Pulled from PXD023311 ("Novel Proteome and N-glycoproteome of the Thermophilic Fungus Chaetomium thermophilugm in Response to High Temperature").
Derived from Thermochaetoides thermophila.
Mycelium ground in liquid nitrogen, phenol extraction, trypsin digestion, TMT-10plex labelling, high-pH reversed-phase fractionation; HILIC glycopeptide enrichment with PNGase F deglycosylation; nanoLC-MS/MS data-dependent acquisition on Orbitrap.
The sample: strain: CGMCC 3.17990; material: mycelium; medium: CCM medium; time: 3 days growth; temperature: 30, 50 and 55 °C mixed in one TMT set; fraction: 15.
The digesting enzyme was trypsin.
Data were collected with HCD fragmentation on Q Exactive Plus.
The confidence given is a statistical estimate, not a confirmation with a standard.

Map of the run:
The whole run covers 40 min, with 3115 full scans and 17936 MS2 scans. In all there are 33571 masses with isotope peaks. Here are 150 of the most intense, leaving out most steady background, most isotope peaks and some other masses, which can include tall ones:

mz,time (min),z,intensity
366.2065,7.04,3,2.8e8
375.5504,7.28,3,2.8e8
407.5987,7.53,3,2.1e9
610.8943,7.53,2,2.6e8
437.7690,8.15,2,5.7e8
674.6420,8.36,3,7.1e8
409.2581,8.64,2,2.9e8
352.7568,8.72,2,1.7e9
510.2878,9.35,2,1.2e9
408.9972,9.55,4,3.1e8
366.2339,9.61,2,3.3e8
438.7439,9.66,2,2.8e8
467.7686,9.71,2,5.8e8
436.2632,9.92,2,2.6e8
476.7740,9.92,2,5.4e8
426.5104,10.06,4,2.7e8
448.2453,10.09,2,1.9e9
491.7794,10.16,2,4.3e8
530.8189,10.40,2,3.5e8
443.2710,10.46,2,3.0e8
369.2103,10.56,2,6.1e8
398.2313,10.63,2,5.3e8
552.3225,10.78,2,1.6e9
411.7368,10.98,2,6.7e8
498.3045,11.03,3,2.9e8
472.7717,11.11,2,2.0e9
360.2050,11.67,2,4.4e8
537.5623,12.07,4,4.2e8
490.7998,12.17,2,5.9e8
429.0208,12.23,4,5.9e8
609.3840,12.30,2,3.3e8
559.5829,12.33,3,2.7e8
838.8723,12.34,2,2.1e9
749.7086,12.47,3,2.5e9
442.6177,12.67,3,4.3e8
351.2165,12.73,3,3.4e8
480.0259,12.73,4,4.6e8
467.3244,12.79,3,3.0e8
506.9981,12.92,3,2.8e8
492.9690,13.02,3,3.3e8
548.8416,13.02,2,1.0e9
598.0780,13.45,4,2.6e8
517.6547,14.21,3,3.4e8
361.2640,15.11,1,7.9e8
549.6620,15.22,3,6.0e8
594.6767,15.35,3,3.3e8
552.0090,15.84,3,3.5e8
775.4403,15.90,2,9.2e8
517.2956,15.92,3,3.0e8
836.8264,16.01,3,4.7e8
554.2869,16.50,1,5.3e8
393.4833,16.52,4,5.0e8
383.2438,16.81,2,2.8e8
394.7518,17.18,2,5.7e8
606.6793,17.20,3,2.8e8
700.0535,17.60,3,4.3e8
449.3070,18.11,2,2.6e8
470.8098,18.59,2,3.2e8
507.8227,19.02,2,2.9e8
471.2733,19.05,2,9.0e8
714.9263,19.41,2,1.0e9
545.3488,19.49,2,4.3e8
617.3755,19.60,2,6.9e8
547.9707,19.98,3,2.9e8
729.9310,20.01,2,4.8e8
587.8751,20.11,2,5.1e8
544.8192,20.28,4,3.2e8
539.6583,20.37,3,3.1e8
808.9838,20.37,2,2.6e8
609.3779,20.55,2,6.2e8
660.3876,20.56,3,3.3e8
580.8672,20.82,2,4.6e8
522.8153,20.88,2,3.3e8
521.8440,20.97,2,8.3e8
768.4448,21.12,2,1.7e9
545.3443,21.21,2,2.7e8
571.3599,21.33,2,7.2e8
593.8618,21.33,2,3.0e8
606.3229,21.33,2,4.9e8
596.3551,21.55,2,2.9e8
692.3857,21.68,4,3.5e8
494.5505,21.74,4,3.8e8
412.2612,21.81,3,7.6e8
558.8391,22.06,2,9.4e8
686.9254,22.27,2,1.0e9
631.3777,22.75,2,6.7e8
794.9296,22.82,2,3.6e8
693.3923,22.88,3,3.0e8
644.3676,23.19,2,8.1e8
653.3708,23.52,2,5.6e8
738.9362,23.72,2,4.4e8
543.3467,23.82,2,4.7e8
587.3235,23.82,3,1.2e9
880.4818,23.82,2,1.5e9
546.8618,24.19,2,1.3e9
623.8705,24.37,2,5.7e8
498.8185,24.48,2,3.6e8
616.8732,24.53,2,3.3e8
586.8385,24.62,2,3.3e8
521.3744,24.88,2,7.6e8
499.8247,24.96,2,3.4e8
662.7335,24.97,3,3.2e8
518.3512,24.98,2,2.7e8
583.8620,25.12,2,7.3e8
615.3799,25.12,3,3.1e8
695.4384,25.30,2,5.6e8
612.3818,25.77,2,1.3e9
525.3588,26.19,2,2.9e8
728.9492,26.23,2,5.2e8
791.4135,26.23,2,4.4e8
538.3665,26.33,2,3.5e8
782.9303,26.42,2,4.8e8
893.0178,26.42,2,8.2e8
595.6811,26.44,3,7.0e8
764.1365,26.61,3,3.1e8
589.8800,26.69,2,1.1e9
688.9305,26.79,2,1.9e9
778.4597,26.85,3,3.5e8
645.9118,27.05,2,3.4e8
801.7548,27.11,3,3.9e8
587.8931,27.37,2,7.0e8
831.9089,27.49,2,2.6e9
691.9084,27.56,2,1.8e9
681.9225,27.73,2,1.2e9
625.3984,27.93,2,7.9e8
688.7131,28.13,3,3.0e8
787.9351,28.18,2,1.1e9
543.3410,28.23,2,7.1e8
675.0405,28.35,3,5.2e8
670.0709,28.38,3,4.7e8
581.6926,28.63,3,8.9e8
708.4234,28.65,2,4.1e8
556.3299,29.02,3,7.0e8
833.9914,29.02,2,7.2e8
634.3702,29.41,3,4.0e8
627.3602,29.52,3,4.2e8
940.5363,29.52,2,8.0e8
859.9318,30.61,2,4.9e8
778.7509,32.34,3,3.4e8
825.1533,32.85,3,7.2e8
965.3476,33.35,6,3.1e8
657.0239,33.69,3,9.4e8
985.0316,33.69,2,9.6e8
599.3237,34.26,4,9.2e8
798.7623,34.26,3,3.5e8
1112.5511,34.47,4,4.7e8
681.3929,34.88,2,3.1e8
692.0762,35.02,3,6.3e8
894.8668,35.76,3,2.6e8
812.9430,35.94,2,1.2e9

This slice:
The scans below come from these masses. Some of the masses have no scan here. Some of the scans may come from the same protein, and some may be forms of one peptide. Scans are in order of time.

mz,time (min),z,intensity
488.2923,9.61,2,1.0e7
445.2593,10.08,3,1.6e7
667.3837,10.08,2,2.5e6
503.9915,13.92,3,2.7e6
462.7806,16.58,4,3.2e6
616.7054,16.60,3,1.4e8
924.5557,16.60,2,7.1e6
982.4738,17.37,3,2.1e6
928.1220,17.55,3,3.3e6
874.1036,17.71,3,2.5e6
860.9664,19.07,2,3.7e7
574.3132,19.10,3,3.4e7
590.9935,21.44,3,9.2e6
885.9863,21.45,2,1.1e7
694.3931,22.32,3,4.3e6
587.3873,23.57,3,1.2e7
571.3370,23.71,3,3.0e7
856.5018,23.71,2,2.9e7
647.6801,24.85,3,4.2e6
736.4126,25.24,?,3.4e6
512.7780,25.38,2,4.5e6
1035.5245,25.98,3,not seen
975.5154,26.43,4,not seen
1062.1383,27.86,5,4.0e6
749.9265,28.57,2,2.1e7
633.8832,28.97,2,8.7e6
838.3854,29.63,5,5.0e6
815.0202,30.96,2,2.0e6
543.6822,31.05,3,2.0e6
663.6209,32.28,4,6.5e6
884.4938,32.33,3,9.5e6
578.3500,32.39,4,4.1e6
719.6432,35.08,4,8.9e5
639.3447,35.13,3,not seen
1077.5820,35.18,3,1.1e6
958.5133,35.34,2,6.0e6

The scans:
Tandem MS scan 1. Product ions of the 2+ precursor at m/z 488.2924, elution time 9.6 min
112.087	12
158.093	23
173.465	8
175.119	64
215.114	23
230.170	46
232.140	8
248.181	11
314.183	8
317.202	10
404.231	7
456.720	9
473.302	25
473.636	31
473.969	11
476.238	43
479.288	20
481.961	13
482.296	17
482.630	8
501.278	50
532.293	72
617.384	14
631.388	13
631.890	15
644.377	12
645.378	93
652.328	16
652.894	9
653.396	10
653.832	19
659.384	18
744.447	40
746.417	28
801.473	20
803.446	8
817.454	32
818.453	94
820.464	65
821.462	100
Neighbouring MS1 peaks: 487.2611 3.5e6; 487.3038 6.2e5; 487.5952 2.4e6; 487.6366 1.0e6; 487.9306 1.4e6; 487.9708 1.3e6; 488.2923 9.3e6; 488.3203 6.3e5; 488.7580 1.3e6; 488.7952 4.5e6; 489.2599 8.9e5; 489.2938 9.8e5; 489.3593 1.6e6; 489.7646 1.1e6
Candidate: [TMT6plex]-SSQLVGR (prob. 99%)
Protein: Putative autophagy protein (CTHT_0002060, G0RZ84, Chaetomium thermophilum)
Annotation: y1 = 175.119 | y2 = 232.140 | y6 = 659.384 | b1 = 317.202 | b2 = 404.231 | b3 = 532.293 | b4 = 645.378 | b5 = 744.447 | b6 = 801.473 | y1-NH3 = 158.093 | y2-NH3 = 215.114 | y3-NH3 = 314.183 | a4 = 617.384 | prec-H2O²⁺ = 479.288 | immonium R-NH3 = 112.087 | intact tag = 230.170

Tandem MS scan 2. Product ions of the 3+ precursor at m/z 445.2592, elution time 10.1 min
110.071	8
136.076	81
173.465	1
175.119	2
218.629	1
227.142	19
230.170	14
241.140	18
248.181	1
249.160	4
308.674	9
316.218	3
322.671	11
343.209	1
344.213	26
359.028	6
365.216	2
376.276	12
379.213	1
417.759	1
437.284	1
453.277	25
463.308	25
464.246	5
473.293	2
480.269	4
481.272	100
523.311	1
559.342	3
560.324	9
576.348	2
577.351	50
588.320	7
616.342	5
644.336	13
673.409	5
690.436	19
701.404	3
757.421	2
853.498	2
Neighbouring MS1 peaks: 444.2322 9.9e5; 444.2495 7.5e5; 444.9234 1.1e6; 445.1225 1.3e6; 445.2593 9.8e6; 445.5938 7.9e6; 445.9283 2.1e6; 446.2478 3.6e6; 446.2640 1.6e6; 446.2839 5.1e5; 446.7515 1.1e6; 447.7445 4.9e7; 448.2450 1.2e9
Candidate: [TMT6plex]-NHYLNSK[TMT6plex] (prob. 99%)
Protein: Cytochrome b-c1 complex subunit 8 (CTHT_0063430, G0SEE2, Chaetomium thermophilum)
Annotation: y1 = 376.276 | y2 = 463.308 | y3 = 577.351 | y4 = 690.436 | y5 = 853.498 | b1 = 344.213 | b2 = 481.272 | b2²⁺ = 241.140 | b3 = 644.336 | b3²⁺ = 322.671 | b4 = 757.421 | b4²⁺ = 379.213 | y3-H2O = 559.342 | y3-NH3 = 560.324 | y4-NH3 = 673.409 | b2-NH3 = 464.246 | a1 = 316.218 | a2 = 453.277 | a3 = 616.342 | immonium H = 110.071 | immonium Y = 136.076 | intact tag = 230.170

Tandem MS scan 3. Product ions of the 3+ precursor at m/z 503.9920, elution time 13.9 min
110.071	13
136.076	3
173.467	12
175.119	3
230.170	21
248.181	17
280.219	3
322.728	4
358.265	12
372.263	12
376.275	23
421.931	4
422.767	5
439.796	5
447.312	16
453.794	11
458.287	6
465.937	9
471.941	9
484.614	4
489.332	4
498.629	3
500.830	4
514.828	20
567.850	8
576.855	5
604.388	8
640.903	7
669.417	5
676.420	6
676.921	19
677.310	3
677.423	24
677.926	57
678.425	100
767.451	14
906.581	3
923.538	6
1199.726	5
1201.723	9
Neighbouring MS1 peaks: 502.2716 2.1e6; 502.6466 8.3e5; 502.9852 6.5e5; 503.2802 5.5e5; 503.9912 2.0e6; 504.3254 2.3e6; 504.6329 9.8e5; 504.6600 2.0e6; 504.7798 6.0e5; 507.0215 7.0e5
Candidate: [TMT6plex]-K[TMT6plex]GVYVEK[TMT6plex] (prob. 99%)
Protein: Catalase (CTHT_0024820, G0S5M7, Chaetomium thermophilum)
Annotation: y1 = 376.275 | y3 = 604.388 | y4 = 767.451 | y6 = 923.538 | b2²⁺ = 322.728 | b3²⁺ = 372.263 | b4 = 906.581 | b4²⁺ = 453.794 | b6²⁺ = 567.850 | y1-H2O = 358.265 | immonium Y = 136.076 | intact tag = 230.170

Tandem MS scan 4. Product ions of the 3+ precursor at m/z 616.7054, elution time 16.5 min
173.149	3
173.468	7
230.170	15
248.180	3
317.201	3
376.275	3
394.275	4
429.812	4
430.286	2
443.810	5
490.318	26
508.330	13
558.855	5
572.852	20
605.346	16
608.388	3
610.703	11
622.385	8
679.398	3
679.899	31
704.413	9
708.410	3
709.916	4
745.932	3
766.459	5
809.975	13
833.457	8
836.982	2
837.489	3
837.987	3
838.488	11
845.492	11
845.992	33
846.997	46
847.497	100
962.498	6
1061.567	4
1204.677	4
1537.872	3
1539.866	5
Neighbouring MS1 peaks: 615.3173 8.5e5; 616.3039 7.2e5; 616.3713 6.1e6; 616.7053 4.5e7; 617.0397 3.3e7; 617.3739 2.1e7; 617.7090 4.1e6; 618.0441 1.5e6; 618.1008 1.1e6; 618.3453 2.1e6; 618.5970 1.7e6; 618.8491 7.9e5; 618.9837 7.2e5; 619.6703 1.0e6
Candidate: [TMT6plex]-SLK[TMT6plex]VEEVDGGK[TMT6plex] (prob. 99%)
Protein: Dl-glycerol-3-phosphatase-like protein (CTHT_0059930, G0SEW4, Chaetomium thermophilum)
Annotation: y1 = 376.275 | y3 = 490.318 | y4 = 605.346 | y5 = 704.413 | y6 = 833.457 | y7 = 962.498 | y8 = 1061.567 | y9²⁺ = 709.916 | y10²⁺ = 766.459 | b1 = 317.201 | b2 = 430.286 | b3²⁺ = 394.275 | b4²⁺ = 443.810 | b5²⁺ = 508.330 | b6²⁺ = 572.852 | b7²⁺ = 622.385 | b8²⁺ = 679.899 | b9²⁺ = 708.410 | prec-H2O³⁺ = 610.703 | intact tag = 230.170

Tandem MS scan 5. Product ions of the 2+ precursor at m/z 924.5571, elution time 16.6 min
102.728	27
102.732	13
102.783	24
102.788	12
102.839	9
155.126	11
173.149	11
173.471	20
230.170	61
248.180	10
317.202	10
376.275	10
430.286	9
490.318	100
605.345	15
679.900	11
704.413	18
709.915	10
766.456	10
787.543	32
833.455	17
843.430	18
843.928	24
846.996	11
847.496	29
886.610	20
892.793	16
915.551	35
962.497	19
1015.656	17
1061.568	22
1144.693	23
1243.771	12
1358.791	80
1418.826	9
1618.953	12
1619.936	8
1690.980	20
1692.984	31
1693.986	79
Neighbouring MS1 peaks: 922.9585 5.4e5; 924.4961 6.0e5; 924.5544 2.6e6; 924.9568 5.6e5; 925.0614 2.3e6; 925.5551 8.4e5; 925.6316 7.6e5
The same neutral mass as scan 4, in a different charge state and at about the same time. The peaks in common include scan 4's y3, y4, y5, y6, y7, y8, y9²⁺ and y10²⁺.
Candidate: [TMT6plex]-SLK[TMT6plex]VEEVDGGK[TMT6plex] (prob. 99%)
Protein: Dl-glycerol-3-phosphatase-like protein (CTHT_0059930, G0SEW4, Chaetomium thermophilum)
Annotation: y1 = 376.275 | y3 = 490.318 | y4 = 605.345 | y5 = 704.413 | y6 = 833.455 | y7 = 962.497 | y8 = 1061.568 | y9 = 1418.826 | y9²⁺ = 709.915 | y10²⁺ = 766.456 | b1 = 317.202 | b2 = 430.286 | b3 = 787.543 | b4 = 886.610 | b5 = 1015.656 | b6 = 1144.693 | b7 = 1243.771 | b8 = 1358.791 | b8²⁺ = 679.900 | prec-H2O²⁺ = 915.551 | intact tag = 230.170

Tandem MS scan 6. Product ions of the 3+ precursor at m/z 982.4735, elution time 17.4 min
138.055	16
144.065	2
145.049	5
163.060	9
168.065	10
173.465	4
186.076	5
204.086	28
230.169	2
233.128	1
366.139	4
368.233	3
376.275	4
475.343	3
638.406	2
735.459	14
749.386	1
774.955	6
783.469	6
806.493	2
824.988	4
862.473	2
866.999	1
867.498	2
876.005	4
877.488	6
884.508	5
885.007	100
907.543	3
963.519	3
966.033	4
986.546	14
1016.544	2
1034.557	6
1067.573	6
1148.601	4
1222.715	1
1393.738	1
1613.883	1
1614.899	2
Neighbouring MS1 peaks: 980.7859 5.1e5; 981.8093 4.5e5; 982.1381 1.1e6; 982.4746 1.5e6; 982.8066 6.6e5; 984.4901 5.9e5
Candidate: [TMT6plex]-N[Glycan:HexNAc2Hex6]TTLTAPYVK[TMT6plex] picked at isotope +1 (prob. 90%)
Protein: 1,3-beta-glucanosyltransferase (CTHT_0035460, G0S6S8, Chaetomium thermophilum)
Annotation: y1 = 376.275 | y2 = 475.343 | y3 = 638.406 | y4 = 735.459 | y4²⁺ = 368.233 | y5 = 806.493 | y6 = 907.543 | y9 = 1222.715 | HexNAc fragment oxonium = 138.055 | HexNAc fragment oxonium = 144.065 | HexNAc-2H2O oxonium = 168.065 | HexNAc-H2O oxonium = 186.076 | HexNAc oxonium = 204.086 | HexHexNAc oxonium = 366.139 | Y0²⁺ = 783.469 | Y1²⁺ = 885.007 | Y2²⁺ = 986.546 | Y3²⁺ = 1067.573 | Y4²⁺ = 1148.601 | intact tag = 230.169

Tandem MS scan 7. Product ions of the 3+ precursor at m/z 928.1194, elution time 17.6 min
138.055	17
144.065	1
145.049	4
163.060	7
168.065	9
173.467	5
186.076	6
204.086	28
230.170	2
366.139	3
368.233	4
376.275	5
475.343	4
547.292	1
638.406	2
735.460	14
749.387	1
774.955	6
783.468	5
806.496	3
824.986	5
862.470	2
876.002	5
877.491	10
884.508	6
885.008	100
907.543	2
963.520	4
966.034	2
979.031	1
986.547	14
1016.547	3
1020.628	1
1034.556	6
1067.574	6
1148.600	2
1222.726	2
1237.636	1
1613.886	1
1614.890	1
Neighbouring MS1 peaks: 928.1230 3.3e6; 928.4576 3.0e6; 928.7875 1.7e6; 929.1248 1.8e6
Candidate: [TMT6plex]-N[Glycan:HexNAc2Hex5]TTLTAPYVK[TMT6plex] (prob. 90%)
Protein: 1,3-beta-glucanosyltransferase (CTHT_0035460, G0S6S8, Chaetomium thermophilum)
Annotation: y1 = 376.275 | y2 = 475.343 | y3 = 638.406 | y4 = 735.460 | y4²⁺ = 368.233 | y5 = 806.496 | y6 = 907.543 | y7 = 1020.628 | y9 = 1222.726 | HexNAc fragment oxonium = 138.055 | HexNAc fragment oxonium = 144.065 | HexNAc-2H2O oxonium = 168.065 | HexNAc-H2O oxonium = 186.076 | HexNAc oxonium = 204.086 | HexHexNAc oxonium = 366.139 | Y0²⁺ = 783.468 | Y1²⁺ = 885.008 | Y2²⁺ = 986.547 | Y3²⁺ = 1067.574 | Y4²⁺ = 1148.600 | intact tag = 230.170

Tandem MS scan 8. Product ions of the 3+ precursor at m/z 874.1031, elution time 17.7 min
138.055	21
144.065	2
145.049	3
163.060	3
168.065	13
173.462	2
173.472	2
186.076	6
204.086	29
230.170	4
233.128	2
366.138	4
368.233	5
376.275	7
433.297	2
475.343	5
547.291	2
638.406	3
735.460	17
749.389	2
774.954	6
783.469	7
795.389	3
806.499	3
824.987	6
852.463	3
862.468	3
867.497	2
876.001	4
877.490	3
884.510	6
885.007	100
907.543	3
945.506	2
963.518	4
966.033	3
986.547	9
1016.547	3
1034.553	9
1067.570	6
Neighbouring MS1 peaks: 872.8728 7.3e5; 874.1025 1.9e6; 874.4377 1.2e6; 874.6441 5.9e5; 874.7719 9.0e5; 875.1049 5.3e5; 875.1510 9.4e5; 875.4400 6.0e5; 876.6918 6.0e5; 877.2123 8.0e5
Candidate: [TMT6plex]-N[Glycan:HexNAc2Hex4]TTLTAPYVK[TMT6plex] (prob. 90%)
Protein: 1,3-beta-glucanosyltransferase (CTHT_0035460, G0S6S8, Chaetomium thermophilum)
Annotation: y1 = 376.275 | y2 = 475.343 | y3 = 638.406 | y4 = 735.460 | y4²⁺ = 368.233 | y5 = 806.499 | y6 = 907.543 | HexNAc fragment oxonium = 138.055 | HexNAc fragment oxonium = 144.065 | HexNAc-2H2O oxonium = 168.065 | HexNAc-H2O oxonium = 186.076 | HexNAc oxonium = 204.086 | HexHexNAc oxonium = 366.138 | Y0²⁺ = 783.469 | Y1²⁺ = 885.007 | Y2²⁺ = 986.547 | Y3²⁺ = 1067.570 | intact tag = 230.170

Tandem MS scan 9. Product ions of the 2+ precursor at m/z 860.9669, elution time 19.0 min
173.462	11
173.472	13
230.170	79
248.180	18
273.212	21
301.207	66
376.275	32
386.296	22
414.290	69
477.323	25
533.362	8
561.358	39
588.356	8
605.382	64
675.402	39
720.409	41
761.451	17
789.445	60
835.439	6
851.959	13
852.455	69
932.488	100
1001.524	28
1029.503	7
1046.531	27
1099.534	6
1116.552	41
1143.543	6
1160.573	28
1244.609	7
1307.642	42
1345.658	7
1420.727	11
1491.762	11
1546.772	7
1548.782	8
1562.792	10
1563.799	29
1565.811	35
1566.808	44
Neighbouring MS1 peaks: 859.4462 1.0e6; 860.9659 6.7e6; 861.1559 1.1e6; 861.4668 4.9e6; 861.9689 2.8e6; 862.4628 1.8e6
Candidate: [TMT6plex]-AIFNNPDDQTK[TMT6plex] (prob. 99%)
Protein: NADH-cytochrome b5 reductase (CTHT_0060350, G0SF05, Chaetomium thermophilum)
Annotation: y1 = 376.275 | y2 = 477.323 | y3 = 605.382 | y4 = 720.409 | y5 = 835.439 | y6 = 932.488 | y7 = 1046.531 | y8 = 1160.573 | y9 = 1307.642 | y10 = 1420.727 | b1 = 301.207 | b2 = 414.290 | b3 = 561.358 | b4 = 675.402 | b5 = 789.445 | b7 = 1001.524 | b8 = 1116.552 | b9 = 1244.609 | b10 = 1345.658 | y3-NH3 = 588.356 | y7-NH3 = 1029.503 | y8-NH3 = 1143.543 | b8-NH3 = 1099.534 | a1 = 273.212 | a2 = 386.296 | a3 = 533.362 | a5 = 761.451 | prec-H2O²⁺ = 851.959 | prec-NH3²⁺ = 852.455 | intact tag = 230.170

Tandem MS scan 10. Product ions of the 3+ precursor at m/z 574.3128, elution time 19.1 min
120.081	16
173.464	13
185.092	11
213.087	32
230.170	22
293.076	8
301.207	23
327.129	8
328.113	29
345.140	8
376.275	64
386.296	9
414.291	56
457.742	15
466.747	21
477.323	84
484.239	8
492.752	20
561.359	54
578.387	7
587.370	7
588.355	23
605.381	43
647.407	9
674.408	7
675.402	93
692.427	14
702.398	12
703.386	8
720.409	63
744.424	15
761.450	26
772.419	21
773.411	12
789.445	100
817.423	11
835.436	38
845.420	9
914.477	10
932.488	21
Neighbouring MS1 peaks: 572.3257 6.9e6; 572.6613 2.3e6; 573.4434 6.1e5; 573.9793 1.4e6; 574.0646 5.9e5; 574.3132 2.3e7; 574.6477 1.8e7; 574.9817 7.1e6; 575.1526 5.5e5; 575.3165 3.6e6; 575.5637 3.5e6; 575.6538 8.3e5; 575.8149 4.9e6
Same neutral mass as scan 9, in a different charge state and at about the same time. Shared peaks include that scan's b4, b5, y1, y2, y3, y4, y5 and y6.
Candidate: [TMT6plex]-AIFNNPDDQTK[TMT6plex] (prob. 99%)
Protein: NADH-cytochrome b5 reductase (CTHT_0060350, G0SF05, Chaetomium thermophilum)
Annotation: y1 = 376.275 | y2 = 477.323 | y3 = 605.381 | y4 = 720.409 | y5 = 835.436 | y6 = 932.488 | y6²⁺ = 466.747 | b1 = 301.207 | b2 = 414.291 | b3 = 561.359 | b4 = 675.402 | b5 = 789.445 | y3-H2O = 587.370 | y3-NH3 = 588.355 | y4-H2O = 702.398 | y4-NH3 = 703.386 | y5-H2O = 817.423 | y6-H2O = 914.477 | y6-H2O²⁺ = 457.742 | b5-NH3 = 772.419 | a2 = 386.296 | a4 = 647.407 | a5 = 761.450 | internal PD-CO = 185.092 | internal PD = 213.087 | internal NPD = 327.129 | internal PDD = 328.113 | internal DQT = 345.140 | immonium F = 120.081 | intact tag = 230.170

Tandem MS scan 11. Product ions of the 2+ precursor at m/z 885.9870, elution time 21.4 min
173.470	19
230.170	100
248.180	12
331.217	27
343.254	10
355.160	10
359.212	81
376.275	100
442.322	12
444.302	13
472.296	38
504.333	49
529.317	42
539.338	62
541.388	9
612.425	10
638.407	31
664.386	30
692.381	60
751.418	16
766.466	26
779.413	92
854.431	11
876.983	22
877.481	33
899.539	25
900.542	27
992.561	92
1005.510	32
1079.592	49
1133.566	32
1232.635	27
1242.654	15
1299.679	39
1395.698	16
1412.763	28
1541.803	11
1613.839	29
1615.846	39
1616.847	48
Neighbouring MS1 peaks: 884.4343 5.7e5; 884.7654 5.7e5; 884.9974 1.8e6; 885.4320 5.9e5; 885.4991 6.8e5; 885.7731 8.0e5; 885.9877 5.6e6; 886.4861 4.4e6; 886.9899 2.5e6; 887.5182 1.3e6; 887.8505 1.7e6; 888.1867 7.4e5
Candidate: [TMT6plex]-ELGYSPEQVYK[TMT6plex] (prob. 99%)
Protein: NADH-cytochrome b5 reductase (CTHT_0060350, G0SF05, Chaetomium thermophilum)
Annotation: y1 = 376.275 | y2 = 539.338 | y3 = 638.407 | y4 = 766.466 | y6 = 992.561 | y7 = 1079.592 | y8 = 1242.654 | y9 = 1299.679 | y10 = 1412.763 | b1 = 359.212 | b2 = 472.296 | b3 = 529.317 | b4 = 692.381 | b5 = 779.413 | b7 = 1005.510 | b8 = 1133.566 | b9 = 1232.635 | b10 = 1395.698 | a1 = 331.217 | a2 = 444.302 | a4 = 664.386 | a5 = 751.418 | prec-H2O²⁺ = 876.983 | prec-NH3²⁺ = 877.481 | internal PEQ = 355.160 | intact tag = 230.170

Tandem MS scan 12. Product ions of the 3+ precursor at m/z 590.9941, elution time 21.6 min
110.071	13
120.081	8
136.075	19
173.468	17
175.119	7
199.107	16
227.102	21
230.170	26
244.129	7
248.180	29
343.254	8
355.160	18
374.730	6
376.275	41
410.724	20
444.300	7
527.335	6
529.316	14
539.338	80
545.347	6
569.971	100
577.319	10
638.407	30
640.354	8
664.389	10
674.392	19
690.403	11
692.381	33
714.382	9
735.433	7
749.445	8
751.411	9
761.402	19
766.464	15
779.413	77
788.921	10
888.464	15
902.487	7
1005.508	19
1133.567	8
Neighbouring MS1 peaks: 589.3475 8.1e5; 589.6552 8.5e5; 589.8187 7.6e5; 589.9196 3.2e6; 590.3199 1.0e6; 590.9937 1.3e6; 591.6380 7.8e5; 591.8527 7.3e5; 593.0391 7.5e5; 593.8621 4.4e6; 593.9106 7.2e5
Same neutral mass as scan 11, at another charge and at about the same time. The peaks in common include that scan's b4, b5, b7, b8, y1, y2, y3 and y4.
Candidate: [TMT6plex]-ELGYSPEQVYK[TMT6plex] (prob. 98%)
Protein: NADH-cytochrome b5 reductase (CTHT_0060350, G0SF05, Chaetomium thermophilum)
Annotation: y1 = 376.275 | y2 = 539.338 | y3 = 638.407 | y4 = 766.464 | b3 = 529.316 | b4 = 692.381 | b5 = 779.413 | b7 = 1005.508 | b8 = 1133.567 | y4-NH3 = 749.445 | b5-H2O = 761.402 | a2 = 444.300 | a4 = 664.389 | internal PE-CO = 199.107 | internal PE = 227.102 | internal PEQ = 355.160 | immonium Y = 136.075 | intact tag = 230.170

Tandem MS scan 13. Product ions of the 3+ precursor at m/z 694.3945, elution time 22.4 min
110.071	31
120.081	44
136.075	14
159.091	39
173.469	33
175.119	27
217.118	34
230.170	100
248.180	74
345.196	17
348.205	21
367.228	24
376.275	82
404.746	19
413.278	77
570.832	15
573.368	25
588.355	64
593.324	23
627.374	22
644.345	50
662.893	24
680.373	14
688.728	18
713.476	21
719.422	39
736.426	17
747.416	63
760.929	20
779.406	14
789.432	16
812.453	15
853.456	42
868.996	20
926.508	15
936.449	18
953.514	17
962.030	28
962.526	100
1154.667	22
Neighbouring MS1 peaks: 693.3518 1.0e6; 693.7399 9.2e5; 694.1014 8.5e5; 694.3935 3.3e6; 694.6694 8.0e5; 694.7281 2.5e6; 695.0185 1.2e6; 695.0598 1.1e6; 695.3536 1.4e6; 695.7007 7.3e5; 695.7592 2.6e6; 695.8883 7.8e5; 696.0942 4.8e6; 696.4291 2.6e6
Candidate: [TMT6plex]-DLADYESLK[TMT6plex]PDK[TMT6plex] (prob. 99%)
Protein: 5-formyltetrahydrofolate cyclo-ligase (CTHT_0038250, G0S8I9, Chaetomium thermophilum)
Annotation: y1 = 376.275 | y3 = 588.355 | y6²⁺ = 573.368 | y8²⁺ = 719.422 | y10²⁺ = 812.453 | y11²⁺ = 868.996 | b1 = 345.196 | b4 = 644.345 | b6 = 936.449 | b9²⁺ = 747.416 | b11²⁺ = 853.456 | immonium Y = 136.075 | intact tag = 230.170

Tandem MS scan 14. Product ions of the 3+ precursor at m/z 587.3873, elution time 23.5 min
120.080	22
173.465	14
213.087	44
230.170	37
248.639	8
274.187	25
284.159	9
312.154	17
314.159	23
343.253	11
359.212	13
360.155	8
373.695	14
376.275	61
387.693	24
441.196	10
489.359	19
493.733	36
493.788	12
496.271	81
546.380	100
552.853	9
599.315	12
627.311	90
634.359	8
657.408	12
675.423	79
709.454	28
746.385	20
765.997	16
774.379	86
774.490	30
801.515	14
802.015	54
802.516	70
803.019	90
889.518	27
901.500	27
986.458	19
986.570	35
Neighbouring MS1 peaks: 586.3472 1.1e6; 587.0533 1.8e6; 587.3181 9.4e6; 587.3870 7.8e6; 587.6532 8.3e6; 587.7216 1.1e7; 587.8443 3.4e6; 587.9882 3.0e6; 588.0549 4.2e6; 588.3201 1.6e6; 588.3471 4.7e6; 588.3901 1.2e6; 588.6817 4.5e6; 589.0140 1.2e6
Candidate: [TMT6plex]-ITIVLK[TMT6plex]EEK[TMT6plex] (prob. 90%)
Protein: Uncharacterized protein (CTHT_0047130, G0S9T7, Chaetomium thermophilum)
Annotation: y1 = 376.275 | y3 = 634.359 | y5²⁺ = 552.853 | y8²⁺ = 709.454 | b1 = 343.253 | intact tag = 230.170

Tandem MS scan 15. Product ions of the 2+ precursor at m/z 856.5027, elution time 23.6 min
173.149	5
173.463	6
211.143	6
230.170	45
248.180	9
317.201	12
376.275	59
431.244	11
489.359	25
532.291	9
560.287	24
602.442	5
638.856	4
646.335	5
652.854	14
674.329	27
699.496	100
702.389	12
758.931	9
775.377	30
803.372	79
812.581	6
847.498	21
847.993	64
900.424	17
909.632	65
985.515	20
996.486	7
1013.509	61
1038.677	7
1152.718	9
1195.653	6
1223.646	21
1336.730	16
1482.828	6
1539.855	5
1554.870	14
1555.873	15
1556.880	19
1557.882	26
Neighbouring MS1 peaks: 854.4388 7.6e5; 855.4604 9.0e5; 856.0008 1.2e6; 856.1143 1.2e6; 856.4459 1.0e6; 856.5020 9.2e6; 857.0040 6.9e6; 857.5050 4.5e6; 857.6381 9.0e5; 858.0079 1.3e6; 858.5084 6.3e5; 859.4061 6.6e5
Candidate: [TMT6plex]-SNENEPLPLIK[TMT6plex] (prob. 99%)
Protein: DJ-1/PfpI domain-containing protein (CTHT_0033250, G0S5K2, Chaetomium thermophilum)
Annotation: y1 = 376.275 | y2 = 489.359 | y3 = 602.442 | y4 = 699.496 | y5 = 812.581 | y6 = 909.632 | y7 = 1038.677 | y8 = 1152.718 | b1 = 317.201 | b2 = 431.244 | b3 = 560.287 | b4 = 674.329 | b5 = 803.372 | b6 = 900.424 | b7 = 1013.509 | b9 = 1223.646 | b10 = 1336.730 | b7-NH3 = 996.486 | a3 = 532.291 | a4 = 646.335 | a5 = 775.377 | a7 = 985.515 | a9 = 1195.653 | prec-H2O²⁺ = 847.498 | prec-NH3²⁺ = 847.993 | internal PL = 211.143 | intact tag = 230.170

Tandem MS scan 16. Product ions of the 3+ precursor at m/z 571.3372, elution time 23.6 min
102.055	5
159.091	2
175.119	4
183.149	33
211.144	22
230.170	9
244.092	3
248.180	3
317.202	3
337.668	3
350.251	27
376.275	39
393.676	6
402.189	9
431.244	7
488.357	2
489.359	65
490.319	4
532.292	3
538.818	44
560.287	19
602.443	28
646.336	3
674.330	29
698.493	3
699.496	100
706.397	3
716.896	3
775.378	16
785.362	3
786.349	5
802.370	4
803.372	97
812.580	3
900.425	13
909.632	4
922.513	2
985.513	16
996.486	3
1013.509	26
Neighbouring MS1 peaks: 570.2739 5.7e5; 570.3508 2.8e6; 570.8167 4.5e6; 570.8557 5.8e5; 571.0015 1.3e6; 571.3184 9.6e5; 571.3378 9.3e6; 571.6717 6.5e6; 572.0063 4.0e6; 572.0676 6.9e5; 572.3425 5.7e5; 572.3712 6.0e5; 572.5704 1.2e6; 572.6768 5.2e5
The same neutral mass as scan 15, in a different charge state and at about the same time. Shared peaks include scan 15's b6, b7, y1, y2, y3, y4, y5 and y6.
Candidate: [TMT6plex]-SNENEPLPLIK[TMT6plex] (prob. 99%)
Protein: DJ-1/PfpI domain-containing protein (CTHT_0033250, G0S5K2, Chaetomium thermophilum)
Annotation: y1 = 376.275 | y2 = 489.359 | y3 = 602.443 | y4 = 699.496 | y4²⁺ = 350.251 | y5 = 812.580 | y6 = 909.632 | b1 = 317.202 | b2 = 431.244 | b3 = 560.287 | b4 = 674.330 | b5 = 803.372 | b6 = 900.425 | b7 = 1013.509 | b5-H2O = 785.362 | b5-NH3 = 786.349 | b7-NH3 = 996.486 | a3 = 532.292 | a4 = 646.336 | a5 = 775.378 | a7 = 985.513 | internal PL-CO = 183.149 | internal PL = 211.144 | internal NE = 244.092 | immonium E = 102.055 | intact tag = 230.170

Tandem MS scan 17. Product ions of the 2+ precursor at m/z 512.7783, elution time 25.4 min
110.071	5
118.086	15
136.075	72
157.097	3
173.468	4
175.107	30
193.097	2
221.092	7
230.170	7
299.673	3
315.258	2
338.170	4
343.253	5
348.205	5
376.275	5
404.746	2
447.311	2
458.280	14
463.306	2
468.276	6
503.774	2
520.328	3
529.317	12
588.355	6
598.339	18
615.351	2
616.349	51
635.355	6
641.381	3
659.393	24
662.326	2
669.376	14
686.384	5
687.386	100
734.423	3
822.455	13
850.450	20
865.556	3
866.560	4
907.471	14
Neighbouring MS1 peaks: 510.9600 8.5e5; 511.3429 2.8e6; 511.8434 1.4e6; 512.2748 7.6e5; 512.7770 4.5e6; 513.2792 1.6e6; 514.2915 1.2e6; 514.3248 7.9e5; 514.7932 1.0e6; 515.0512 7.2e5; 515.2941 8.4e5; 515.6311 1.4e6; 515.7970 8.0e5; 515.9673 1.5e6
Candidate: [TMT6plex]-LDASAYGV (prob. 99%)
Protein: Putative autophagy protein (CTHT_0002060, G0RZ84, Chaetomium thermophilum)
Annotation: y1 = 118.086 | y2 = 175.107 | y3 = 338.170 | b1 = 343.253 | b2 = 458.280 | b3 = 529.317 | b4 = 616.349 | b5 = 687.386 | b6 = 850.450 | b7 = 907.471 | y2-H2O = 157.097 | b4-H2O = 598.339 | b5-H2O = 669.376 | a1 = 315.258 | a4 = 588.355 | a5 = 659.393 | a6 = 822.455 | prec-H2O²⁺ = 503.774 | internal YG-CO = 193.097 | internal YG = 221.092 | immonium Y = 136.075 | intact tag = 230.170

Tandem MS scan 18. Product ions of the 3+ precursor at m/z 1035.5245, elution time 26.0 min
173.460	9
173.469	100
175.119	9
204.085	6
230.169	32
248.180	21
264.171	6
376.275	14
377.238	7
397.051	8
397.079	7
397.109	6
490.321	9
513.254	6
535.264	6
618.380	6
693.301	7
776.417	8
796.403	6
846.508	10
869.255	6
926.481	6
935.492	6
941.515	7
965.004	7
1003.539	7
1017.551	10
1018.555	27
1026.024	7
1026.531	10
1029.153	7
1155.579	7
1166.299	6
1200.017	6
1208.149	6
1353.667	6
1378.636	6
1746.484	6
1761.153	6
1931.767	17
Candidate: unassigned

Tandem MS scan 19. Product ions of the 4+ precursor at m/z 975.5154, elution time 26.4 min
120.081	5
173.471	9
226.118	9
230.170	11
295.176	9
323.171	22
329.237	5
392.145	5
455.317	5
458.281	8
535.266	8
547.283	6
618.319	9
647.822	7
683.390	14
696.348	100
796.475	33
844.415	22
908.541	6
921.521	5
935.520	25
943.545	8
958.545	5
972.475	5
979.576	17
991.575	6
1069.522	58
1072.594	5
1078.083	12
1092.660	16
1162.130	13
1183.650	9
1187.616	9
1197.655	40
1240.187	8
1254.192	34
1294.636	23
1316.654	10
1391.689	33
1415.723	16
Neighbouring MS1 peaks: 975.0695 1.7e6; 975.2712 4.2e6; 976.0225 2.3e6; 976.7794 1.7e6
Candidate: [TMT6plex]-VEGPAIFEDEVPK[TMT6plex]PTSPAALPPGAPGAPEAPSTSR picked at isotope +1 (prob. 99%)
Protein: Uncharacterized protein (CTHT_0047130, G0S9T7, Chaetomium thermophilum)
Annotation: y5 = 547.283 | y6 = 618.319 | y8 = 844.415 | y10 = 972.475 | y11 = 1069.522 | y11²⁺ = 535.266 | y14 = 1294.636 | y14²⁺ = 647.822 | y15 = 1391.689 | y15²⁺ = 696.348 | b1 = 329.237 | b2 = 458.281 | b5 = 683.390 | b6 = 796.475 | b7 = 943.545 | b8 = 1072.594 | b9 = 1187.616 | b10 = 1316.654 | b11 = 1415.723 | b13²⁺ = 935.520 | b16²⁺ = 1078.083 | b18²⁺ = 1162.130 | b19²⁺ = 1197.655 | b20²⁺ = 1254.192 | internal GPA = 226.118 | internal PPGA = 323.171 | internal FED = 392.145 | internal PK[TMT6plex] = 455.317 | immonium F = 120.081 | intact tag = 230.170

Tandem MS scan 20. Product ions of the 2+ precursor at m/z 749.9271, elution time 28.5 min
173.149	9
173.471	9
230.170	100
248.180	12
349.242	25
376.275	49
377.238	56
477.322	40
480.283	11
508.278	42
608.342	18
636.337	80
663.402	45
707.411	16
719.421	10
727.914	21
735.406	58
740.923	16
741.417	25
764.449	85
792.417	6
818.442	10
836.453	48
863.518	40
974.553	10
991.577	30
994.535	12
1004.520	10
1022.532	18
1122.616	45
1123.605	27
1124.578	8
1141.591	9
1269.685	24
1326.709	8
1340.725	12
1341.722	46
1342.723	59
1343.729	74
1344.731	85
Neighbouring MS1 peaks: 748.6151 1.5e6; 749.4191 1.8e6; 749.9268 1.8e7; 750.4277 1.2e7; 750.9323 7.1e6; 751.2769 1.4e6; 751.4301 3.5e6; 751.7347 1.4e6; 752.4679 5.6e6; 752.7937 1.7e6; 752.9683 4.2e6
Candidate: [TMT6plex]-FMQVTWTK[TMT6plex] (prob. 99%)
Protein: DJ-1/PfpI domain-containing protein (CTHT_0033250, G0S5K2, Chaetomium thermophilum)
Annotation: y1 = 376.275 | y2 = 477.322 | y3 = 663.402 | y4 = 764.449 | y5 = 863.518 | y6 = 991.577 | y7 = 1122.616 | b1 = 377.238 | b2 = 508.278 | b3 = 636.337 | b4 = 735.406 | b5 = 836.453 | b6 = 1022.532 | y6-NH3 = 974.553 | b5-H2O = 818.442 | b6-H2O = 1004.520 | a1 = 349.242 | a2 = 480.283 | a3 = 608.342 | a4 = 707.411 | a6 = 994.535 | prec-H2O²⁺ = 740.923 | prec-NH3²⁺ = 741.417 | intact tag = 230.170

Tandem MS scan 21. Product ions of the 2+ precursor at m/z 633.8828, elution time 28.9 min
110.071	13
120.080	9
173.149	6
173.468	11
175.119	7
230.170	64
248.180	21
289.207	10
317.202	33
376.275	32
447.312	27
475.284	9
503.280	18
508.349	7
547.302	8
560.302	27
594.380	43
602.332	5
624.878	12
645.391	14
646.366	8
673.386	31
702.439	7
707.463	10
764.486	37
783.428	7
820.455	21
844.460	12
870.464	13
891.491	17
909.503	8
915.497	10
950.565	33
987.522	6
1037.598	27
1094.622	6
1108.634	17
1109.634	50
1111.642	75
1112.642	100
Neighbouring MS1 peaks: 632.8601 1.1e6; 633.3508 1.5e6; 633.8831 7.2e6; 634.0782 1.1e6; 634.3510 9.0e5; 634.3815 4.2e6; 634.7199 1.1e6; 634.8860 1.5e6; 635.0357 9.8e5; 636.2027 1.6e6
Candidate: [TMT6plex]-SWGIFAK[TMT6plex] (prob. 99%)
Protein: Saccharopine dehydrogenase NADP binding domain-containing protein (CTHT_0026100, G0S6A9, Chaetomium thermophilum)
Annotation: y1 = 376.275 | y2 = 447.312 | y3 = 594.380 | y4 = 707.463 | y5 = 764.486 | y6 = 950.565 | b1 = 317.202 | b2 = 503.280 | b3 = 560.302 | b4 = 673.386 | b5 = 820.455 | b6 = 891.491 | a1 = 289.207 | a2 = 475.284 | a4 = 645.391 | prec-H2O²⁺ = 624.878 | immonium F = 120.080 | intact tag = 230.170

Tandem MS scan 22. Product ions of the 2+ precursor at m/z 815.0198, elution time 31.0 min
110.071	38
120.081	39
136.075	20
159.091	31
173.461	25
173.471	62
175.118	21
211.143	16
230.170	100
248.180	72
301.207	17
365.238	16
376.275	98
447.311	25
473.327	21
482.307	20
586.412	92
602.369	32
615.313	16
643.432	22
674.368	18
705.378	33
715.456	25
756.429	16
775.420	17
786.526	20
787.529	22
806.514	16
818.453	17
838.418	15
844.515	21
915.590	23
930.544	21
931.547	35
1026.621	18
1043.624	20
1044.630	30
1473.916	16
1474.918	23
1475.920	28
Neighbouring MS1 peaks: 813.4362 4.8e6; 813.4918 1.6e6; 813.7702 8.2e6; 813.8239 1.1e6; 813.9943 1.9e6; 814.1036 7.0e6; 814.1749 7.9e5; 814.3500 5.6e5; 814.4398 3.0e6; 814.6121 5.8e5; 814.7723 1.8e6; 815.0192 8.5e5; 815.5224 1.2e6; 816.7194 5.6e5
Candidate: [TMT6plex]-ATSLLQSLPLK[TMT6plex] (prob. 99%)
Protein: A-kinase anchor protein 7-like phosphoesterase domain-containing protein (CTHT_0013710, G0S1I4, Chaetomium thermophilum)
Annotation: y1 = 376.275 | y3 = 586.412 | y5 = 786.526 | b1 = 301.207 | b4 = 602.369 | b5 = 715.456 | b7 = 930.544 | b8 = 1043.624 | intact tag = 230.170

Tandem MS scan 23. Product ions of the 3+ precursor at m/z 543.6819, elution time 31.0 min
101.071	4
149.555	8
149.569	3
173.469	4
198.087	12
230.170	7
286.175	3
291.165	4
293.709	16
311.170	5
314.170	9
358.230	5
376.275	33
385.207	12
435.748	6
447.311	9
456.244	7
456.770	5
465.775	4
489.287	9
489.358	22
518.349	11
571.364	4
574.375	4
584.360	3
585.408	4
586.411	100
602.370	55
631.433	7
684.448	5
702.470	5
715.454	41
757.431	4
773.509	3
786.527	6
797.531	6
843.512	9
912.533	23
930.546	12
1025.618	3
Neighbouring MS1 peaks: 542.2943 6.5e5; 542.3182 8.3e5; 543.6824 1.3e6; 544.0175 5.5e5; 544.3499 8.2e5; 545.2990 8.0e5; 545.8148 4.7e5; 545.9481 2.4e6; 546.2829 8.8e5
Same neutral mass as scan 22, at another charge and at about the same time. Recurring here: scan 22's b4, b5, b7, y1, y3 and y5.
Candidate: [TMT6plex]-ATSLLQSLPLK[TMT6plex] (prob. 99%)
Protein: A-kinase anchor protein 7-like phosphoesterase domain-containing protein (CTHT_0013710, G0S1I4, Chaetomium thermophilum)
Annotation: y1 = 376.275 | y2 = 489.358 | y3 = 586.411 | y3²⁺ = 293.709 | y5 = 786.527 | b3 = 489.287 | b4 = 602.370 | b5 = 715.454 | b6 = 843.512 | b7 = 930.546 | b4-H2O = 584.360 | b7-H2O = 912.533 | b8-H2O = 1025.618 | a4 = 574.375 | immonium Q = 101.071 | intact tag = 230.170

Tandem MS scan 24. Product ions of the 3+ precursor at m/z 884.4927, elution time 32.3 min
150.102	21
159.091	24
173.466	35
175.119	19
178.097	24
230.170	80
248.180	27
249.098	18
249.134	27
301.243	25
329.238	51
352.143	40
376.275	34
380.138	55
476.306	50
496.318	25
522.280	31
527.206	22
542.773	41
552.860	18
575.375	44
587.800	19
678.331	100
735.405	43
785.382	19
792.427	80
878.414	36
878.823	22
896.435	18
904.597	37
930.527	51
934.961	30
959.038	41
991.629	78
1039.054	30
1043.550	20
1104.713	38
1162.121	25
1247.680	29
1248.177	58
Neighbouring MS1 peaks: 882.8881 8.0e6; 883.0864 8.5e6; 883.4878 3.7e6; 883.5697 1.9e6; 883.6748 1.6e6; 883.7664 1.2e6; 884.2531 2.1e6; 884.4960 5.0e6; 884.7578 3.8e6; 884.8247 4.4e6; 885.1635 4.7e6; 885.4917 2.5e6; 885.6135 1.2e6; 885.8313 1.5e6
Candidate: [TMT6plex]-VFVC[Carbamidomethyl]GPPGMMELISGNK[TMT6plex]K[TMT6plex] (prob. 99%)
Protein: NADH-cytochrome b5 reductase (CTHT_0060350, G0SF05, Chaetomium thermophilum)
Annotation: y1 = 376.275 | y4 = 904.597 | y5 = 991.629 | y5²⁺ = 496.318 | y6 = 1104.713 | y6²⁺ = 552.860 | y13²⁺ = 930.527 | y14²⁺ = 959.038 | y15²⁺ = 1039.054 | y17²⁺ = 1162.121 | b1 = 329.238 | b2 = 476.306 | b3 = 575.375 | b4 = 735.405 | b5 = 792.427 | b8 = 1043.550 | a1 = 301.243 | prec-NH3³⁺ = 878.823 | intact tag = 230.170

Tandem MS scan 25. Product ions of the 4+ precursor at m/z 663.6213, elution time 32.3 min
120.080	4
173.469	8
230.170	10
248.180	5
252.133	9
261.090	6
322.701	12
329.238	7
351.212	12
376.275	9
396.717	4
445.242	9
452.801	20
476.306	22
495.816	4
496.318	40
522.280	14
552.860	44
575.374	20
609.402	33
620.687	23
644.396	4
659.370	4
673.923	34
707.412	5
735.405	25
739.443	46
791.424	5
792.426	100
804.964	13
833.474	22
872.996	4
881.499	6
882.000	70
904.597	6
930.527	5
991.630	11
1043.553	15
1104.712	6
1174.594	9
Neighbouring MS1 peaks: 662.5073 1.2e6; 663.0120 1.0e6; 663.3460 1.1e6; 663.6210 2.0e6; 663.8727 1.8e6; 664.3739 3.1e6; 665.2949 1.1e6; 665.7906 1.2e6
Same neutral mass as scan 24, in a different charge state and at about the same time. The peaks in common include that scan's b8, y1, y4, y5, y5²⁺, y6, y6²⁺ and y13²⁺.
Candidate: [TMT6plex]-VFVC[Carbamidomethyl]GPPGMMELISGNK[TMT6plex]K[TMT6plex] (prob. 99%)
Protein: NADH-cytochrome b5 reductase (CTHT_0060350, G0SF05, Chaetomium thermophilum)
Annotation: y1 = 376.275 | y4 = 904.597 | y4²⁺ = 452.801 | y5 = 991.630 | y5²⁺ = 496.318 | y6 = 1104.712 | y6²⁺ = 552.860 | y7²⁺ = 609.402 | y8²⁺ = 673.923 | y9²⁺ = 739.443 | y10²⁺ = 804.964 | y11²⁺ = 833.474 | y12²⁺ = 882.000 | y13²⁺ = 930.527 | y13³⁺ = 620.687 | b1 = 329.238 | b2 = 476.306 | b3 = 575.374 | b4 = 735.405 | b5 = 792.426 | b8 = 1043.553 | b9 = 1174.594 | y12-H2O²⁺ = 872.996 | a4 = 707.412 | prec-NH3⁴⁺ = 659.370 | internal GPP = 252.133 | internal ME = 261.090 | immonium F = 120.080 | intact tag = 230.170

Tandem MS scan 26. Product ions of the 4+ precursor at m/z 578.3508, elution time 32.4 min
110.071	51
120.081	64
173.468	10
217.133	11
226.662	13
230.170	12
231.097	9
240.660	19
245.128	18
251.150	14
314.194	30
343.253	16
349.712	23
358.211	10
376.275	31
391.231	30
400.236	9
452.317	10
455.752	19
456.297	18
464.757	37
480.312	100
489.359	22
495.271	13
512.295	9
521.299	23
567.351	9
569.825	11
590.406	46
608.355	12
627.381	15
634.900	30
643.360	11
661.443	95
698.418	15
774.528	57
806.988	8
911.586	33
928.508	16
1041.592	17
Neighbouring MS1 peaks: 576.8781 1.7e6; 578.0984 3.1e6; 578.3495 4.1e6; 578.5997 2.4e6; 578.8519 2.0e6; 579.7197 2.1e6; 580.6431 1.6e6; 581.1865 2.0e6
Candidate: [TMT6plex]-LHFATELPFIHLATLK[TMT6plex] picked at isotope +1 (prob. 99%)
Protein: Zn(2)-C6 fungal-type domain-containing protein (CTHT_0037920, G0S884, Chaetomium thermophilum)
Annotation: y1 = 376.275 | y2 = 489.359 | y3 = 590.406 | y4 = 661.443 | y5 = 774.528 | y6 = 911.586 | y6²⁺ = 456.297 | y9²⁺ = 634.900 | b1 = 343.253 | b2 = 480.312 | b2²⁺ = 240.660 | b3 = 627.381 | b3²⁺ = 314.194 | b4 = 698.418 | b4²⁺ = 349.712 | b5²⁺ = 400.236 | b6 = 928.508 | b6²⁺ = 464.757 | b7 = 1041.592 | b7²⁺ = 521.299 | b8²⁺ = 569.825 | b9²⁺ = 643.360 | b5-H2O²⁺ = 391.231 | b6-H2O²⁺ = 455.752 | b7-H2O²⁺ = 512.295 | a2 = 452.317 | internal PF-CO = 217.133 | internal TE = 231.097 | internal PF = 245.128 | internal IH = 251.150 | internal LPF = 358.211 | internal PFIH = 495.271 | internal PFIHL = 608.355 | immonium H = 110.071 | immonium F = 120.081 | intact tag = 230.170

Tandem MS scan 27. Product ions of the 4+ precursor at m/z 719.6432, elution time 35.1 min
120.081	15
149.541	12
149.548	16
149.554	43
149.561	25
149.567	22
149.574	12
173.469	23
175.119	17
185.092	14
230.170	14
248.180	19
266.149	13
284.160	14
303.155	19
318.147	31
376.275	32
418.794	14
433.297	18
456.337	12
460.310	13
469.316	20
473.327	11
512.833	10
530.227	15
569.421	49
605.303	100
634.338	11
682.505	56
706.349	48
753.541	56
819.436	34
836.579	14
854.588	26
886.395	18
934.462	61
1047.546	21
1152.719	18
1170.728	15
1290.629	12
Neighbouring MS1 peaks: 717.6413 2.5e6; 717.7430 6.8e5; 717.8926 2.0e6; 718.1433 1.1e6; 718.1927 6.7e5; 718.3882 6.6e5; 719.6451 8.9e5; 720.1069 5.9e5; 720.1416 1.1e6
Candidate: [TMT6plex]-LLILATTSQPSVMDQLDITPAFDR picked at isotope +1 (prob. 99%)
Protein: Vesicular-fusion protein SEC18 (CTHT_0006660, G0RYH0, Chaetomium thermophilum)
Annotation: y1 = 175.119 | y5 = 605.303 | y5²⁺ = 303.155 | y6 = 706.349 | y7 = 819.436 | y8 = 934.462 | y9 = 1047.546 | y11 = 1290.629 | b2 = 456.337 | b3 = 569.421 | b4 = 682.505 | b5 = 753.541 | b6 = 854.588 | b9 = 1170.728 | b6-H2O = 836.579 | b9-H2O = 1152.719 | internal PS = 185.092 | internal PSV-H2O = 266.149 | internal PSV = 284.160 | internal SVM = 318.147 | internal PSVMD = 530.227 | immonium F = 120.081 | intact tag = 230.170

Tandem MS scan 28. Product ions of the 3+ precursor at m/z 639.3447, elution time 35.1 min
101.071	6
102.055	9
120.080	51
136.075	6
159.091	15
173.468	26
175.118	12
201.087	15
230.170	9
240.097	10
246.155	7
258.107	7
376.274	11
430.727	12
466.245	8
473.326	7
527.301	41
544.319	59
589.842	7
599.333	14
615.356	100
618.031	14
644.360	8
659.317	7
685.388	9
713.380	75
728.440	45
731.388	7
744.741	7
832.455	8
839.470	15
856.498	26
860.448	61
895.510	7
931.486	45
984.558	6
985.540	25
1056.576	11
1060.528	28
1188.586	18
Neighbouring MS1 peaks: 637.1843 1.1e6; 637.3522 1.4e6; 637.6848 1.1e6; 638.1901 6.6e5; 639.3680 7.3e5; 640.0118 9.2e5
Candidate: [TMT6plex]-PAEWFAEQLAGQIAR (prob. 99%)
Protein: Vesicular-fusion protein SEC18 (CTHT_0006660, G0RYH0, Chaetomium thermophilum)
Annotation: y1 = 175.118 | y2 = 246.155 | y5 = 544.319 | y6 = 615.356 | y7 = 728.440 | y8 = 856.498 | y9 = 985.540 | y10 = 1056.576 | b3 = 527.301 | b4 = 713.380 | b5 = 860.448 | b6 = 931.486 | b7 = 1060.528 | b8 = 1188.586 | y8-NH3 = 839.470 | a4 = 685.388 | a5 = 832.455 | internal AE = 201.087 | internal EQ-H2O = 240.097 | internal EQ = 258.107 | immonium Q = 101.071 | immonium E = 102.055 | immonium F = 120.080 | immonium W = 159.091 | intact tag = 230.170

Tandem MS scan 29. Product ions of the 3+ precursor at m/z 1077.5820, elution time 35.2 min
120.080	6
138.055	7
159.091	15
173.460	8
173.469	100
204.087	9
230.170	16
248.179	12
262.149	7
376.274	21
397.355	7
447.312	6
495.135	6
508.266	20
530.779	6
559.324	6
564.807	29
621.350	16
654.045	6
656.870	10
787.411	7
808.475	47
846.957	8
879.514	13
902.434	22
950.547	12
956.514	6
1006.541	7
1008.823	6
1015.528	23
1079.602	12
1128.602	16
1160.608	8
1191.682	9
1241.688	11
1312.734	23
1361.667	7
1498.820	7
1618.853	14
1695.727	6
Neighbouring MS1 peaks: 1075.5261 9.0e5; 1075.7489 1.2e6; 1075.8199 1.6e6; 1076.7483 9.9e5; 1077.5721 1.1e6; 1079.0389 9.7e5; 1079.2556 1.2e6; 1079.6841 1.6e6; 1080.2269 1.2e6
Candidate: [TMT6plex]-TNPSSADLLLAWIPDSQLGAAAPTYAK[TMT6plex] picked at isotope +1 (prob. 85%); or [TMT6plex]-TNPSSADLLLAWIPDSQ[Deamidated]LGAAAPTYAK[TMT6plex] (prob. 10%)
Deamidation and a 13C precursor both add about 1 Da.
Protein: GTPase-activating protein GYP7 (CTHT_0061650, G0SFD4, Chaetomium thermophilum)
Annotation, assuming the first: y1 = 376.274 | y2 = 447.312 | y5 = 808.475 | y6 = 879.514 | y7 = 950.547 | y10 = 1191.682 | y14 = 1618.853 | b6 = 787.411 | b7 = 902.434 | b8 = 1015.528 | b9 = 1128.602 | b10 = 1241.688 | b11 = 1312.734 | b12 = 1498.820 | immonium W = 159.091 | intact tag = 230.170

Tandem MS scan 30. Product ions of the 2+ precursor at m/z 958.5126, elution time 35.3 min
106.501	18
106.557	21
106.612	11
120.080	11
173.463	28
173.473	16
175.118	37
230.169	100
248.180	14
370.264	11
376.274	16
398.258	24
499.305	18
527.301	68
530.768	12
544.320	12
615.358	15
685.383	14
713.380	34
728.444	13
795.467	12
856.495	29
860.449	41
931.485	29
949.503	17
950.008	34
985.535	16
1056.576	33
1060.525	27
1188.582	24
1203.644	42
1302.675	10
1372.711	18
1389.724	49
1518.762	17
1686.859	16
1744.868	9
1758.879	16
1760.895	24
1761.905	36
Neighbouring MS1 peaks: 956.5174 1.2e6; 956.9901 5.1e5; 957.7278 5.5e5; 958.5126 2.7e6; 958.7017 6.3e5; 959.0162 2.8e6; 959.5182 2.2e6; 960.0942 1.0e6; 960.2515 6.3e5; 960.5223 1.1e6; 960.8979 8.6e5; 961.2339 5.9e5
The same neutral mass as scan 28, at another charge and at about the same time. The peaks in common include that scan's b8, y1, y5, y6, y7, y8, y9 and y10.
Candidate: [TMT6plex]-PAEWFAEQLAGQIAR (prob. 99%)
Protein: Vesicular-fusion protein SEC18 (CTHT_0006660, G0RYH0, Chaetomium thermophilum)
Annotation: y1 = 175.118 | y5 = 544.320 | y6 = 615.358 | y7 = 728.444 | y8 = 856.495 | y9 = 985.535 | y10 = 1056.576 | y11 = 1203.644 | y12 = 1389.724 | y13 = 1518.762 | b2 = 398.258 | b3 = 527.301 | b4 = 713.380 | b5 = 860.449 | b6 = 931.485 | b7 = 1060.525 | b8 = 1188.582 | b10 = 1372.711 | a2 = 370.264 | a3 = 499.305 | a4 = 685.383 | prec-H2O²⁺ = 949.503 | prec-NH3²⁺ = 950.008 | immonium F = 120.080 | intact tag = 230.169

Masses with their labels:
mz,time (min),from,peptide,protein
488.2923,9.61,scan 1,[TMT6plex]-SSQLVGR,Putative autophagy protein (G0RZ84)
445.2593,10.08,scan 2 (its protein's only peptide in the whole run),[TMT6plex]-NHYLNSK[TMT6plex],Cytochrome b-c1 complex subunit 8 (G0SEE2) (rests on one peptide)
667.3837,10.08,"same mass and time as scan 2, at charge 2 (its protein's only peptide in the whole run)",[TMT6plex]-NHYLNSK[TMT6plex],Cytochrome b-c1 complex subunit 8 (G0SEE2) (rests on one peptide)
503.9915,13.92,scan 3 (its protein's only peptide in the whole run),[TMT6plex]-K[TMT6plex]GVYVEK[TMT6plex],Catalase (G0S5M7) (rests on one peptide)
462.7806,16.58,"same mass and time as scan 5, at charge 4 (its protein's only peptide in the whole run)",[TMT6plex]-SLK[TMT6plex]VEEVDGGK[TMT6plex],Dl-glycerol-3-phosphatase-like protein (G0SEW4) (rests on one peptide)
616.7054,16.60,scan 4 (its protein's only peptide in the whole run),[TMT6plex]-SLK[TMT6plex]VEEVDGGK[TMT6plex],Dl-glycerol-3-phosphatase-like protein (G0SEW4) (rests on one peptide)
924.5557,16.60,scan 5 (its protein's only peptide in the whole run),[TMT6plex]-SLK[TMT6plex]VEEVDGGK[TMT6plex],Dl-glycerol-3-phosphatase-like protein (G0SEW4) (rests on one peptide)
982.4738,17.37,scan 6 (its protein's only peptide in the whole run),[TMT6plex]-N[Glycan:HexNAc2Hex6]TTLTAPYVK[TMT6plex] picked at isotope +1,"1,3-beta-glucanosyltransferase (G0S6S8) (rests on one peptide)"
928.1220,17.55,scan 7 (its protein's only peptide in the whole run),[TMT6plex]-N[Glycan:HexNAc2Hex5]TTLTAPYVK[TMT6plex],"1,3-beta-glucanosyltransferase (G0S6S8) (rests on one peptide)"
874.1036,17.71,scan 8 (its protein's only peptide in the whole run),[TMT6plex]-N[Glycan:HexNAc2Hex4]TTLTAPYVK[TMT6plex],"1,3-beta-glucanosyltransferase (G0S6S8) (rests on one peptide)"
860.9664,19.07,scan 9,[TMT6plex]-AIFNNPDDQTK[TMT6plex],NADH-cytochrome b5 reductase (G0SF05)
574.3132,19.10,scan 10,[TMT6plex]-AIFNNPDDQTK[TMT6plex],NADH-cytochrome b5 reductase (G0SF05)
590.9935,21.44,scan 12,[TMT6plex]-ELGYSPEQVYK[TMT6plex],NADH-cytochrome b5 reductase (G0SF05)
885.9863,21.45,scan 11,[TMT6plex]-ELGYSPEQVYK[TMT6plex],NADH-cytochrome b5 reductase (G0SF05)
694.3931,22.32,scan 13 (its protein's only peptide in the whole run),[TMT6plex]-DLADYESLK[TMT6plex]PDK[TMT6plex],5-formyltetrahydrofolate cyclo-ligase (G0S8I9) (rests on one peptide)
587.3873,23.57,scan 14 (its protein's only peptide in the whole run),[TMT6plex]-ITIVLK[TMT6plex]EEK[TMT6plex],Uncharacterized protein (G0S9T7) (rests on one peptide)
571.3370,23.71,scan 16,[TMT6plex]-SNENEPLPLIK[TMT6plex],DJ-1/PfpI domain-containing protein (G0S5K2)
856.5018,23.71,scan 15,[TMT6plex]-SNENEPLPLIK[TMT6plex],DJ-1/PfpI domain-containing protein (G0S5K2)
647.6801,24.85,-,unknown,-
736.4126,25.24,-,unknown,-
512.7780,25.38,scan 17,[TMT6plex]-LDASAYGV,Putative autophagy protein (G0RZ84)
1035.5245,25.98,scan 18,unknown,-
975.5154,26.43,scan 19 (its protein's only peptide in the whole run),[TMT6plex]-VEGPAIFEDEVPK[TMT6plex]PTSPAALPPGAPGAPEAPSTSR picked at isotope +1,Uncharacterized protein (G0S9T7) (rests on one peptide)
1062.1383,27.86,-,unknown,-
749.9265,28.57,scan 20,[TMT6plex]-FMQVTWTK[TMT6plex],DJ-1/PfpI domain-containing protein (G0S5K2)
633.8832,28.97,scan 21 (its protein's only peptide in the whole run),[TMT6plex]-SWGIFAK[TMT6plex],Saccharopine dehydrogenase NADP binding domain-containing protein (G0S6A9) (rests on one peptide)
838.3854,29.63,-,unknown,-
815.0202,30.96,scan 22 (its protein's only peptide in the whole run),[TMT6plex]-ATSLLQSLPLK[TMT6plex],A-kinase anchor protein 7-like phosphoesterase domain-containing protein (G0S1I4) (rests on one peptide)
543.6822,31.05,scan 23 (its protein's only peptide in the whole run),[TMT6plex]-ATSLLQSLPLK[TMT6plex],A-kinase anchor protein 7-like phosphoesterase domain-containing protein (G0S1I4) (rests on one peptide)
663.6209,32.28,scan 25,[TMT6plex]-VFVC[Carbamidomethyl]GPPGMMELISGNK[TMT6plex]K[TMT6plex],NADH-cytochrome b5 reductase (G0SF05)
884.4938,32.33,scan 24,[TMT6plex]-VFVC[Carbamidomethyl]GPPGMMELISGNK[TMT6plex]K[TMT6plex],NADH-cytochrome b5 reductase (G0SF05)
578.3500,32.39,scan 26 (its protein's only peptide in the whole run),[TMT6plex]-LHFATELPFIHLATLK[TMT6plex] picked at isotope +1,Zn(2)-C6 fungal-type domain-containing protein (G0S884) (rests on one peptide)
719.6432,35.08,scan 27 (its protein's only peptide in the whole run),[TMT6plex]-LLILATTSQPSVMDQLDITPAFDR picked at isotope +1,Vesicular-fusion protein SEC18 (G0RYH0) (rests on one peptide)
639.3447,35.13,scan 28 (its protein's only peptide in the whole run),[TMT6plex]-PAEWFAEQLAGQIAR,Vesicular-fusion protein SEC18 (G0RYH0) (rests on one peptide)
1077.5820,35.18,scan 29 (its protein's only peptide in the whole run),[TMT6plex]-TNPSSADLLLAWIPDSQLGAAAPTYAK[TMT6plex] picked at isotope +1,GTPase-activating protein GYP7 (G0SFD4) (rests on one peptide)
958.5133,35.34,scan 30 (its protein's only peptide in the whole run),[TMT6plex]-PAEWFAEQLAGQIAR,Vesicular-fusion protein SEC18 (G0RYH0) (rests on one peptide)

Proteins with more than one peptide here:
- Scans 1 and 17: 2 peptides of Putative autophagy protein (CTHT_0002060, G0RZ84, Chaetomium thermophilum). These scans cover residues 333-339 and 439-446 of its 446 residues.
- Scans 9, 10, 11, 12, 24 and 25: 3 peptides of NADH-cytochrome b5 reductase (CTHT_0060350, G0SF05, Chaetomium thermophilum). These scans cover residues 228-238, 307-324 and 338-348 of its 349 residues.
- Scans 14 and 19: 2 peptides of Uncharacterized protein (CTHT_0047130, G0S9T7, Chaetomium thermophilum). These scans cover residues 77-111 and 306-314 of its 350 residues.
- Scans 15, 16 and 20: 2 peptides of DJ-1/PfpI domain-containing protein (CTHT_0033250, G0S5K2, Chaetomium thermophilum). These scans cover residues 101-111 and 273-280 of its 289 residues.
- Scans 27, 28 and 30: 2 peptides of Vesicular-fusion protein SEC18 (CTHT_0006660, G0RYH0, Chaetomium thermophilum). These scans cover residues 766-789 and 876-890 of its 900 residues.